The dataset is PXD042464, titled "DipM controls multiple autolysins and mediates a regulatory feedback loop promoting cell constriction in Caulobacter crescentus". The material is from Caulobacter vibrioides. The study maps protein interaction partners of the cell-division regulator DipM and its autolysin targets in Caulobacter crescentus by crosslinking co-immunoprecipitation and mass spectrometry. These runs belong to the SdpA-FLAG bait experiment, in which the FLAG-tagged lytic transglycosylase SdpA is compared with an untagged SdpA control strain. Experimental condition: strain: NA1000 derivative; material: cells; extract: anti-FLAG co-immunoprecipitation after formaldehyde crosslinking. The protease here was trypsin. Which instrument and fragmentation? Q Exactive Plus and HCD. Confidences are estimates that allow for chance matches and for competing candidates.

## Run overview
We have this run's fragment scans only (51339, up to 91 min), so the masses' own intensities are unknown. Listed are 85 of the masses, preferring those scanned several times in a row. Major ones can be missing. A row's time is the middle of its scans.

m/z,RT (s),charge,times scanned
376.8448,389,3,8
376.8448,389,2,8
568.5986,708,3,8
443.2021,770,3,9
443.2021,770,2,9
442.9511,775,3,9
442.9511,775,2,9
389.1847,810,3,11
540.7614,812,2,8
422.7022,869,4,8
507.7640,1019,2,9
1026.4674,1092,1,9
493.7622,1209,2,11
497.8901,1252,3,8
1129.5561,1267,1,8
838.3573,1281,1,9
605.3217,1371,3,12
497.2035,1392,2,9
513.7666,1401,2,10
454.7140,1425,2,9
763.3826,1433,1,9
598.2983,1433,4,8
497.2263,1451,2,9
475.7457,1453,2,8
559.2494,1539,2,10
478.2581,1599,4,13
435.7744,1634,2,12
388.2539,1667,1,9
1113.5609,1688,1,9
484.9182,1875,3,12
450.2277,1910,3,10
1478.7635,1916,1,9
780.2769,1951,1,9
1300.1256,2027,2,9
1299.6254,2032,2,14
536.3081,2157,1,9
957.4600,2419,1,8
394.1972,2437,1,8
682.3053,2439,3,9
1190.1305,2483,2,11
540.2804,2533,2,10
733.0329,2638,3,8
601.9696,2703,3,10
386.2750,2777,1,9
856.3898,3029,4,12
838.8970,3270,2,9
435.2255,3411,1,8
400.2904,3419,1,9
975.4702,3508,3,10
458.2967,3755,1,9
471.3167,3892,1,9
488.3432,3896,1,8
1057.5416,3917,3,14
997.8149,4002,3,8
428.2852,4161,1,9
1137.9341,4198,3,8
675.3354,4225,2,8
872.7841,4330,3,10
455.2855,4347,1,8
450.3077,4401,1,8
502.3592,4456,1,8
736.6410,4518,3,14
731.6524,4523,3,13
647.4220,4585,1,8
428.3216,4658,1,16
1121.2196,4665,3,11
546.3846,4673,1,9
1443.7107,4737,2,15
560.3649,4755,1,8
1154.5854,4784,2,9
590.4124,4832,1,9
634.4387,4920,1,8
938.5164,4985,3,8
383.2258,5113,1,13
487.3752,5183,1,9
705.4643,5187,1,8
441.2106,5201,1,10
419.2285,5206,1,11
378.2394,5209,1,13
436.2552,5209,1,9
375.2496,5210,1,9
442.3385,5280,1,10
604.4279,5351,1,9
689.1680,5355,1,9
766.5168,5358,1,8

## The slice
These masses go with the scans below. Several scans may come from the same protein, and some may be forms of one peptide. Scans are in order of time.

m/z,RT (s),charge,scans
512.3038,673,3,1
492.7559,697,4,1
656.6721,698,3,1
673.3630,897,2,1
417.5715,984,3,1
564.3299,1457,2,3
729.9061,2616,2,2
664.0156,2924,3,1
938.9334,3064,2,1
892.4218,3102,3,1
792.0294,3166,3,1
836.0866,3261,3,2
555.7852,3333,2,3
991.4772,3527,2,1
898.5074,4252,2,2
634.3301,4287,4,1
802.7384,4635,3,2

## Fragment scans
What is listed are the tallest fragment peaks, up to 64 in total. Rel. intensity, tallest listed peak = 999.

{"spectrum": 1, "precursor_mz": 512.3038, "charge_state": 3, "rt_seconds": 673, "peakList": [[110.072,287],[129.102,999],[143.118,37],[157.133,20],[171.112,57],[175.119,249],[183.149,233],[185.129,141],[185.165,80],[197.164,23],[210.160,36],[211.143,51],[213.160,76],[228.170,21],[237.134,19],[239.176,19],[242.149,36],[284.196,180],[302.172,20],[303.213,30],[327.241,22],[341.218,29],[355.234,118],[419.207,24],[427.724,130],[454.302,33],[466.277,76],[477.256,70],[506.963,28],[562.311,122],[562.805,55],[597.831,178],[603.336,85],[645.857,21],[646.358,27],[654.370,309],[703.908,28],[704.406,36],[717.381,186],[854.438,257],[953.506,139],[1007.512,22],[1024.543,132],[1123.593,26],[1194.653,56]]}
Assignment: KVLAVAVHNHYKR - confident
Matched peaks:
110.07	imm(H)
143.12	internal AV-CO
157.13	internal LA-CO
171.11	internal AV
175.12	y1
185.13	internal LA
185.17	internal VL-CO
210.16	b2-H2O
211.14	b2-NH3
213.16	internal VL
228.17	b2
237.13	internal VH
242.15	internal AVA
284.20	internal VLA
302.17	y4²⁺
303.21	y2
341.22	internal AVAV
355.23	internal LAVA
419.21	y6-NH3²⁺
427.72	y6²⁺
466.28	y3
477.26	y7²⁺
562.31	y9²⁺
597.83	y10²⁺
603.34	y4
645.86	y11-NH3²⁺
646.36	y11-NH3²⁺ isotope
654.37	y11²⁺
703.91	y12²⁺
704.41	y12²⁺ isotope
717.38	y5
854.44	y6
953.51	y7
1007.51	y8-NH3
1024.54	y8
1194.65	y10

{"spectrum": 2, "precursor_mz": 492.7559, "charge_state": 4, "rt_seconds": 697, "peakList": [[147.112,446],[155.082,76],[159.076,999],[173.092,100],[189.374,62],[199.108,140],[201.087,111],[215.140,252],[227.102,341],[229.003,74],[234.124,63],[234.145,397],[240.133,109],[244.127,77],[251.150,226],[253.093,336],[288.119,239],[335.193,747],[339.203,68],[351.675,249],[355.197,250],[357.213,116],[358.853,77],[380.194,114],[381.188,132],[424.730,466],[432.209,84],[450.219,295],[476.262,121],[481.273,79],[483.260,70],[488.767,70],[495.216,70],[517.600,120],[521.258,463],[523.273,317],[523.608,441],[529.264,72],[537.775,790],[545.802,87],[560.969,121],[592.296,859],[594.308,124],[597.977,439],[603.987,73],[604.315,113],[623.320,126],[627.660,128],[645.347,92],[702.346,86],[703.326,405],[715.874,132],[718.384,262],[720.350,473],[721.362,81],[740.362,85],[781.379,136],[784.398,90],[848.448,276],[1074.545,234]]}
Assignment: SAELHDKLPEKQAADTSK - confident
Matched peaks:
147.11	y1
159.08	b2
173.09	internal AE-CO
199.11	internal PE-CO
201.09	internal AE
227.10	internal PE
234.15	y2
244.13	internal DK
251.15	internal LH
253.09	internal HD
288.12	b3
335.19	y3
351.68	y7-H2O²⁺
355.20	internal PEK
357.21	internal DKL
358.85	y10³⁺
380.19	internal ELH
381.19	internal HDK
424.73	y8²⁺
432.21	y4-H2O
450.22	y4
483.26	b13³⁺
495.22	internal ELHD
521.26	y5
523.27	y14³⁺
523.61	y14³⁺ isotope
529.26	y10-NH3²⁺
537.78	y10²⁺
560.97	y15³⁺
592.30	y6
594.31	y11²⁺
603.99	y16³⁺
604.32	y16³⁺ isotope
627.66	y17³⁺
702.35	y7-H2O
703.33	y7-NH3
715.87	y13²⁺
720.35	y7
781.38	b7
784.40	y14²⁺
848.45	y8
1074.55	y10

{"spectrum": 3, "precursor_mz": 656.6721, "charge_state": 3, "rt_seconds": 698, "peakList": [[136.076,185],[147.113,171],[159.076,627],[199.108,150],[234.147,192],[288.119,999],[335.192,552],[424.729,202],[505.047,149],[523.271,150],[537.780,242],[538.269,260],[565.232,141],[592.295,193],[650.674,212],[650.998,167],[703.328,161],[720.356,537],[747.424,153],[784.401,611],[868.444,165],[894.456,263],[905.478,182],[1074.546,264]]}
Same neutral mass as scan 2, in a different charge state and at about the same time. Shared peaks include that scan's y2, y3, y6, y7, y8²⁺, y10, y10²⁺ and y14²⁺.
Assignment: SAELHDKLPEKQAADTSK - confident
Matched peaks:
147.11	y1
159.08	b2
234.15	y2
288.12	b3
335.19	y3
424.73	y8²⁺
537.78	y10²⁺
538.27	b5
592.30	y6
650.67	prec-H2O³⁺
651.00	prec-NH3³⁺
703.33	y7-NH3
720.36	y7
784.40	y14²⁺
894.46	b8
905.48	y16²⁺
1074.55	y10

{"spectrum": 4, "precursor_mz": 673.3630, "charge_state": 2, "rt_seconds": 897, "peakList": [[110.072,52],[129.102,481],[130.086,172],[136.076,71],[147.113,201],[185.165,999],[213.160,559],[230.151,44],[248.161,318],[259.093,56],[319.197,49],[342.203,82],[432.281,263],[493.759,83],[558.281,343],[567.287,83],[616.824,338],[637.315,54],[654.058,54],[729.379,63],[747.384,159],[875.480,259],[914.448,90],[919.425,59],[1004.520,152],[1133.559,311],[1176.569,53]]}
Assignment: IVEEKEADLATK - confident
Matched peaks:
129.10	y1-H2O
130.09	y1-NH3
147.11	y1
185.17	a2
213.16	b2
230.15	y2-H2O
248.16	y2
259.09	internal EE
319.20	y3
342.20	b3
432.28	y4
493.76	y9-H2O²⁺
558.28	y10-H2O²⁺
567.29	y10²⁺
616.82	y11²⁺
729.38	y7-H2O
747.38	y7
875.48	y8
914.45	b8
1004.52	y9
1133.56	y10

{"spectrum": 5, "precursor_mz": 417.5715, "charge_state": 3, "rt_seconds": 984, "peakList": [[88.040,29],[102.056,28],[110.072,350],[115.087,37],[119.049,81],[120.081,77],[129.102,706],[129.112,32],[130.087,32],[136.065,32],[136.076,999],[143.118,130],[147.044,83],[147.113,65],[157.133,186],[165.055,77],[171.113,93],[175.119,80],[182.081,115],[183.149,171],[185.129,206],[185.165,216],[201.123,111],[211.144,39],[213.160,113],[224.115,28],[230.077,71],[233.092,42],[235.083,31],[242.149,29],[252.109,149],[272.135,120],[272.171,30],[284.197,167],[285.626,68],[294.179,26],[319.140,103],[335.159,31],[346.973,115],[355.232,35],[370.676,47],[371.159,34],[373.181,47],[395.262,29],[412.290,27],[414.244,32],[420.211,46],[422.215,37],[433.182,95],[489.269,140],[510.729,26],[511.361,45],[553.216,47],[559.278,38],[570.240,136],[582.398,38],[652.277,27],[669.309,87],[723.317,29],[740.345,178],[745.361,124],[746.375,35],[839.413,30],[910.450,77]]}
Against scan 1, this peptide measures about 284.20 Da lighter. Shifted by that mass, divided by the ion's charge: that scan's y3 to 182.08 (y1 here), y4 to 319.14 (y2 here), y5 to 433.18 (y3 here), y6 to 570.24 (y4 here), y6²⁺ to 285.63 (y4²⁺ here).
Assignment: KVLAVAVHNHY - confident
Matched peaks:
110.07	imm(H)
136.08	imm(Y)
143.12	internal AV-CO
157.13	internal LA-CO
171.11	internal AV
182.08	y1
185.13	internal LA
185.17	internal VL-CO
211.14	b2-NH3
213.16	internal VL
224.12	internal HN-CO
242.15	internal AVA
252.11	internal HN
284.20	internal VLA
285.63	y4²⁺
319.14	y2
335.16	y5²⁺
355.23	internal LAVA
370.68	y6²⁺
395.26	b4-NH3
412.29	b4
420.21	y7²⁺
422.22	internal AVHN
433.18	y3
511.36	b5
553.22	y4-NH3
570.24	y4
582.40	b6
652.28	y5-NH3
669.31	y5
723.32	y6-NH3
740.35	y6
839.41	y7
910.45	y8

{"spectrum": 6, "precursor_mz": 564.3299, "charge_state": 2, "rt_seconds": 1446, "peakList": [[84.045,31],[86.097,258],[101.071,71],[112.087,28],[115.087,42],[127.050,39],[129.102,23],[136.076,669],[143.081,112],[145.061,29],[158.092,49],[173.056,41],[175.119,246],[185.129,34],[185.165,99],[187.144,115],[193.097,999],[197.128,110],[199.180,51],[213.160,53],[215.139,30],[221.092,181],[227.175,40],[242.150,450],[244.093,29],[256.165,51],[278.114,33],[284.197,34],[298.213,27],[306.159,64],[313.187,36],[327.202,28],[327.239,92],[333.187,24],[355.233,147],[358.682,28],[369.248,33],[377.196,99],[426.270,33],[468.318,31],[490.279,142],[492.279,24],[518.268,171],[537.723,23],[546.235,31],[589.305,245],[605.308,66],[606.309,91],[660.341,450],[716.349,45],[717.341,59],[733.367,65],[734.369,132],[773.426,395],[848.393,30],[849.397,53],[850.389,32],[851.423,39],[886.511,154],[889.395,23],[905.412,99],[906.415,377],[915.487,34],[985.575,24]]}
Assignment: AAVILAAGQGTR - confident
Matched peaks:
84.05	imm(Q-NH3)
86.10	imm(L/I)
101.07	imm(Q)
112.09	imm(R-NH3)
115.09	a2
143.08	b2
158.09	y1-NH3
175.12	y1
242.15	b3
256.17	internal LAA
284.20	internal AVI
298.21	internal ILA
313.19	internal LAAG
327.24	a4
333.19	y3
355.23	b4
369.25	internal ILAA
468.32	b5
518.27	y5
589.31	y6
660.34	y7
773.43	y8
886.51	y9
985.58	y10
Likely also present: GYGDQDLAMR (2+), giving b2 221.09, b3 278.11, y2 306.16, y3 377.20, y4 490.28, y5 605.31, y6 733.37, y7 848.39, y8 905.41

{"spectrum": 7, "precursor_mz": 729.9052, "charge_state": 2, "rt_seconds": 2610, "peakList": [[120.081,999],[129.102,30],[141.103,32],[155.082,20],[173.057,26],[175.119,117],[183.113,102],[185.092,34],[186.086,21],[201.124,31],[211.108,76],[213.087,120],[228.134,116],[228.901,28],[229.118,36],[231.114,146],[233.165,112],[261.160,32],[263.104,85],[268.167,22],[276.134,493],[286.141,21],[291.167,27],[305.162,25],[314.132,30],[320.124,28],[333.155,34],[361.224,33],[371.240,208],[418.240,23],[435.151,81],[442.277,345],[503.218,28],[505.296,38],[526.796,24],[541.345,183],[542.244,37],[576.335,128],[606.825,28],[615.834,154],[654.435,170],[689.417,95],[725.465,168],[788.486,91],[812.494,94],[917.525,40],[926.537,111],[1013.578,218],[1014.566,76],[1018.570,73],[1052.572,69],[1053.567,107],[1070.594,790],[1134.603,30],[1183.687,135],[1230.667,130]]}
Assignment: GAFIGSNSALVAPVR - confident
Matched peaks:
120.08	imm(F)
175.12	y1
233.17	internal FI-CO
261.16	internal FI
268.17	internal VAP
276.13	b3
371.24	y3
442.28	y4
526.80	y11-H2O²⁺
541.35	y5
654.44	y6
725.47	y7
812.49	y8
926.54	y9
1013.58	y10
1052.57	y11-H2O
1053.57	y11-NH3
1070.59	y11
1183.69	y12

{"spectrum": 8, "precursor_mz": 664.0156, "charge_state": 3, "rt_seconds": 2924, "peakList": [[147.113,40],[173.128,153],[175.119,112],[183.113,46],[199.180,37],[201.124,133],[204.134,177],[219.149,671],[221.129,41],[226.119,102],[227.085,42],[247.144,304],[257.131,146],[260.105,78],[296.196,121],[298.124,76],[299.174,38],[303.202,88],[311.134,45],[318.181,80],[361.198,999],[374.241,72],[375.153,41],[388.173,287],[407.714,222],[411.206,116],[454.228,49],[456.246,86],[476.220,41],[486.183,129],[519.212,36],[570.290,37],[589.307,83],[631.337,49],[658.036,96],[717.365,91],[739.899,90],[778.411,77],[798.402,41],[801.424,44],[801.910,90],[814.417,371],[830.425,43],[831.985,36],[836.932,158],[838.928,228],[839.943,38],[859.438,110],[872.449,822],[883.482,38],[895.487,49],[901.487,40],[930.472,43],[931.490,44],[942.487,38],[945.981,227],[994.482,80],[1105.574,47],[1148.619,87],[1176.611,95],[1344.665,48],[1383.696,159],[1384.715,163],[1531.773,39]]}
Assignment: VFAATRPSAFGAPQLDWR - confident
Matched peaks:
175.12	y1
219.15	a2
226.12	internal PQ
247.14	b2
318.18	b3
361.20	y2
407.71	y6²⁺
454.23	internal PQLD
476.22	y3
589.31	y4
717.37	y5
814.42	y6
836.93	y15²⁺
872.45	y16²⁺
883.48	b9-H2O
901.49	b9
942.49	y8
945.98	y17²⁺
1105.57	b11
1148.62	a12
1176.61	b12
1344.67	y12

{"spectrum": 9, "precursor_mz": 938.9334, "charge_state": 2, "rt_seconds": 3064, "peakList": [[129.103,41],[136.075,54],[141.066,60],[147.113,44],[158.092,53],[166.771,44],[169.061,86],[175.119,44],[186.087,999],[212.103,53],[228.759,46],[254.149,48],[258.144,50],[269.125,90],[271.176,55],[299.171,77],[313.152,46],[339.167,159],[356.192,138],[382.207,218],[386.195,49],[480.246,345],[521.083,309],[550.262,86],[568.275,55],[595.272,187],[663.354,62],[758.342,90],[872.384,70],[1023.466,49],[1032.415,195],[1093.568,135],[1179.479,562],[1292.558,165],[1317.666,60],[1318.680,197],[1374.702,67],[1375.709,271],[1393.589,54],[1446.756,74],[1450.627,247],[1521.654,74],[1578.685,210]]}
Assignment: ANIGAGTIFC[Carbamidomethyl]NYDGFEK - confident
Matched peaks:
129.10	y1-H2O
136.08	imm(Y)
147.11	y1
158.09	a2
169.06	b2-NH3
186.09	b2
258.14	y2-H2O
271.18	a3
299.17	b3
339.17	b4-NH3
356.19	b4
480.25	y4
568.28	b7-NH3
595.27	y5
758.34	y6
872.38	y7
1032.42	y8
1179.48	y9
1292.56	y10
1450.63	y12
1521.65	y13
1578.69	y14

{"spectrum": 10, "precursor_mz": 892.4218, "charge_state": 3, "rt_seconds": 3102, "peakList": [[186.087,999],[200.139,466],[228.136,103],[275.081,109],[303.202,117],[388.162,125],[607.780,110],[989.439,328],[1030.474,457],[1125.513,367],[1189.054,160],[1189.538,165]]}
Assignment: ANIGAGTIFC[Carbamidomethyl]NYDGFEKFETHVGK - tentative
Matched peaks:
186.09	b2
200.14	internal NI-CO
228.14	internal NI
275.08	internal C[Carbamidomethyl]N
303.20	y3
989.44	y16²⁺
1189.05	y21²⁺

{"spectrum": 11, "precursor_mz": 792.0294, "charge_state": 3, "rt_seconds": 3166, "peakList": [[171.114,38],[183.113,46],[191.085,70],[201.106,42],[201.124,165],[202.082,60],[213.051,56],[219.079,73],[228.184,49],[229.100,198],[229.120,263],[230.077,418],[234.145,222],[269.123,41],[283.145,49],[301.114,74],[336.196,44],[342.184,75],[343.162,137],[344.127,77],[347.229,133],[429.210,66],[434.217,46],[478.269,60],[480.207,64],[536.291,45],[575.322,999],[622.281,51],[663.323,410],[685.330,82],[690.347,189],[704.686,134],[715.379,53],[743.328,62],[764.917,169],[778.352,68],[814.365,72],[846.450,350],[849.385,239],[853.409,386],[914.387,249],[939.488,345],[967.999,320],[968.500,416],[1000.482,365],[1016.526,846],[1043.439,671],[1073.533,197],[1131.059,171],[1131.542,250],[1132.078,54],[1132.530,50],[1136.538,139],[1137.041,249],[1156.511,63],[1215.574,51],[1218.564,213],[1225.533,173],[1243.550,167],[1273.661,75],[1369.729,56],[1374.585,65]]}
Assignment: NDAGVREGDEISMFYDPMISK - confident
Matched peaks:
183.11	internal IS-H2O
191.09	internal SM-CO
201.11	internal PM-CO
201.12	internal IS
202.08	a2
213.05	b2-NH3
219.08	internal SM
229.10	internal PM
230.08	b2
234.15	y2
301.11	b3
342.18	internal PMI
344.13	internal DPM
347.23	y3
478.27	y4
575.32	y5
622.28	b12²⁺
690.35	y6
853.41	y7
914.39	b9
1000.48	y8
1043.44	b10
1156.51	b11
1218.56	y10
1225.53	b12-H2O
1243.55	b12
1374.59	b13
Likely also present: LDNPGWYVRPTLIADTQAGMR (3+), giving b2 229.12, b3 343.16, y4 434.22, y6 663.32, y7 778.35, y8 849.39, y12 1273.66

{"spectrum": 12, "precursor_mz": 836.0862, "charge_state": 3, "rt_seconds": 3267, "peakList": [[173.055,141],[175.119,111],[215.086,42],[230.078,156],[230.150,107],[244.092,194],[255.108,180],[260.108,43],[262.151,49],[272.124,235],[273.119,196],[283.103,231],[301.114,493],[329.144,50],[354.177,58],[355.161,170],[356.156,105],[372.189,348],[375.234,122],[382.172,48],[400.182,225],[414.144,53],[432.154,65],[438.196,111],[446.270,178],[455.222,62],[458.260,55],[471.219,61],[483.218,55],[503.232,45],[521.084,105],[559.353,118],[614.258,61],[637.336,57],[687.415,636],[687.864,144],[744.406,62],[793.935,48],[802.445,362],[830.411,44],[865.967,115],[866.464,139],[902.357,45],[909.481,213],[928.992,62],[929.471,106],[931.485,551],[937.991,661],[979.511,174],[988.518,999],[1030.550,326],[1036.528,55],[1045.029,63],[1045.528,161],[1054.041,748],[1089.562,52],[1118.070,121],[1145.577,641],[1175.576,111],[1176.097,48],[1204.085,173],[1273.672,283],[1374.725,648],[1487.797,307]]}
Assignment: VGDGAMTGSGSVITKDVEDGALALSR - confident
Matched peaks:
173.06	internal GD
175.12	y1
230.08	internal GDG
230.15	internal TK
244.09	internal DGA
260.11	internal GAM
262.15	y2
272.12	b3
301.11	internal GDGA
329.14	b4
372.19	a5
375.23	y3
382.17	b5-H2O
400.18	b5
446.27	y4
458.26	internal ITKD
559.35	y5
614.26	b7-H2O
637.34	y12²⁺
687.42	y7
687.86	y13²⁺
744.41	y14²⁺
793.94	y15²⁺
802.45	y8
830.41	prec-NH3³⁺
865.97	y17²⁺
866.46	y17²⁺ isotope
902.36	b11-H2O
909.48	y18²⁺
928.99	y19-H2O²⁺
929.47	y19-NH3²⁺
931.49	y9
937.99	y19²⁺
979.51	y20-H2O²⁺
988.52	y20²⁺
1030.55	y10
1045.03	y21-H2O²⁺
1045.53	y21-NH3²⁺
1054.04	y21²⁺
1089.56	y22²⁺
1118.07	y23²⁺
1145.58	y11
1175.58	y24²⁺
1204.09	y25²⁺
1273.67	y12
1374.73	y13
1487.80	y14

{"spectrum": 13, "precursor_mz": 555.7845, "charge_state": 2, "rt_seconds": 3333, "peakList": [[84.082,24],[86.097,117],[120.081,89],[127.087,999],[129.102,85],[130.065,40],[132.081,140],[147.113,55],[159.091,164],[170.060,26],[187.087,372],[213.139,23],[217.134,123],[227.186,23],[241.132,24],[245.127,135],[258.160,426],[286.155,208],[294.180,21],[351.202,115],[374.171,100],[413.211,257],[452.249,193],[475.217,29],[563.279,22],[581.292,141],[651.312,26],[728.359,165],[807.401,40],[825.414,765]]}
Assignment: VWPFETGFK - confident
Matched peaks:
84.08	imm(K-NH3)
120.08	imm(F)
129.10	y1-H2O
147.11	y1
159.09	imm(W)
217.13	internal PF-CO
245.13	internal PF
258.16	a2
286.16	b2
294.18	y2
351.20	y3
374.17	internal PFE
413.21	y7²⁺
452.25	y4
475.22	internal PFET
563.28	y5-H2O
581.29	y5
728.36	y6
807.40	y7-H2O
825.41	y7

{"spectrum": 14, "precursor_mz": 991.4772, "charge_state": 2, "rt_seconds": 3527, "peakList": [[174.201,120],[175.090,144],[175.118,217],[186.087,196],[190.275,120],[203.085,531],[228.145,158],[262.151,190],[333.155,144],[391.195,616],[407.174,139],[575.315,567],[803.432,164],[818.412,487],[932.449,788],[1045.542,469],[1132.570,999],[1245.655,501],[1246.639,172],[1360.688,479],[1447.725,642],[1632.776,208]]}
Assignment: MAFGQSDLSINGWAIESR - confident
Matched peaks:
175.09	a2
175.12	y1
186.09	internal GQ
203.09	b2
262.15	y2
333.16	internal FGQ
391.20	y3
407.17	b4
575.32	y5
818.41	y7
932.45	y8
1045.54	y9
1132.57	y10
1245.66	y11
1360.69	y12
1447.73	y13
1632.78	y15

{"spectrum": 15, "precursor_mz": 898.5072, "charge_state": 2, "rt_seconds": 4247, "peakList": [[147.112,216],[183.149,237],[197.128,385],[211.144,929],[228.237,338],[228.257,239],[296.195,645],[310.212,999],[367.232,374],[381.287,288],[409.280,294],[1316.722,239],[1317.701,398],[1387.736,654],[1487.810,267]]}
Assignment: LPVVATLEDLDEAALVK - fairly confident
Matched peaks:
147.11	y1
183.15	a2
197.13	internal PV
211.14	b2
296.20	internal PVV
310.21	b3
367.23	internal PVVA
381.29	a4
409.28	b4
1387.74	y13

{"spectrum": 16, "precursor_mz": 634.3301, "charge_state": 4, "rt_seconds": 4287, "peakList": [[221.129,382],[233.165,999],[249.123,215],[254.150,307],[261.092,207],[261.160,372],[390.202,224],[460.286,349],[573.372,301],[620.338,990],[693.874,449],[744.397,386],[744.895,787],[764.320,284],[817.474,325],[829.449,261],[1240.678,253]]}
Assignment: LFEMENIGLTFTEDALHQVAKK - fairly confident
Matched peaks:
221.13	internal TF-CO
233.17	a2
249.12	internal TF
261.09	internal EM
261.16	b2
390.20	b3
573.37	y5
620.34	y11²⁺
693.87	y12²⁺
744.40	y13²⁺
829.45	y15²⁺

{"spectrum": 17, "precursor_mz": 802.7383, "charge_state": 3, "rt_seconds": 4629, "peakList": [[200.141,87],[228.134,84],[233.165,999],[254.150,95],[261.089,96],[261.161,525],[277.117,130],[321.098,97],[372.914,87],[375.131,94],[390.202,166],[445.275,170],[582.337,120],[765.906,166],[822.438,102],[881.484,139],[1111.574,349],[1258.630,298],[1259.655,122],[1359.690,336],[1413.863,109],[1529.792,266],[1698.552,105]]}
Compared with scan 16, this peptide measures about 128.10 Da lighter. The peaks in common include scan 16's b2 and b3. Moved by the same mass: that scan's y5 to 445.28 (y4 here).
Assignment: LFEMENIGLTFTEDALHQVAK - fairly confident
Matched peaks:
200.14	y2-H2O
228.13	internal NI
233.17	a2
261.09	internal EM
261.16	b2
277.12	internal FE
375.13	internal MEN
390.20	b3
445.28	y4
582.34	y5
881.48	y8
1111.57	y10
1258.63	y11
1359.69	y12
1529.79	y14

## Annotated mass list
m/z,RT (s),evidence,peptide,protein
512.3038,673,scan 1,KVLAVAVHNHYKR,clpX
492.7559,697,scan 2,SAELHDKLPEKQAADTSK,propionyl-CoA carboxylase (A0A0H3CA85)
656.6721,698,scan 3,SAELHDKLPEKQAADTSK,propionyl-CoA carboxylase (A0A0H3CA85)
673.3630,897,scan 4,IVEEKEADLATK,glmU
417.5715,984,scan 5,KVLAVAVHNHY,clpX
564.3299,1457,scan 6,AAVILAAGQGTR,glmU
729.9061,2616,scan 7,GAFIGSNSALVAPVR,glmU
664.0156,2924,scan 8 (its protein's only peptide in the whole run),VFAATRPSAFGAPQLDWR,phyK (rests on one peptide)
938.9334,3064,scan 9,ANIGAGTIFC[Carbamidomethyl]NYDGFEK,glmU
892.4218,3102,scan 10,ANIGAGTIFC[Carbamidomethyl]NYDGFEKFETHVGK (uncertain),"glmU, if the peptide is right"
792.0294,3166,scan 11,NDAGVREGDEISMFYDPMISK,propionyl-CoA carboxylase (A0A0H3CA85)
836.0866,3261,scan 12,VGDGAMTGSGSVITKDVEDGALALSR,glmU
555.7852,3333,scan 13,VWPFETGFK,Molybdopterin-guanine dinucleotide biosynthesis protein A (A0A0H3C9I1)
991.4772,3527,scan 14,MAFGQSDLSINGWAIESR,propionyl-CoA carboxylase (A0A0H3CA85)
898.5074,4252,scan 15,LPVVATLEDLDEAALVK,clpX
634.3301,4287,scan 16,LFEMENIGLTFTEDALHQVAKK,clpX
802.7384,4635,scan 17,LFEMENIGLTFTEDALHQVAK,clpX

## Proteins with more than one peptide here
- Scans 1, 5, 15, 16 and 17: 5 peptides of ATP-dependent Clp protease ATP-binding subunit ClpX (clpX, B8GX14). These scans cover residues 85-97, 305-321 and 337-358 of its 420 residues.
- Scans 2, 3, 11 and 14: 3 peptides of propionyl-CoA carboxylase (CCNA_02261, A0A0H3CA85). These scans cover residues 321-338, 377-397 and 584-601 of its 669 residues.
- Scans 4, 6, 7, 9 and 12: 5 peptides of Bifunctional protein GlmU (glmU, B8GYT1). These scans cover residues 13-24, 163-174, 369-385 and 393-433 of its 462 residues. Scan 10 may belong here too.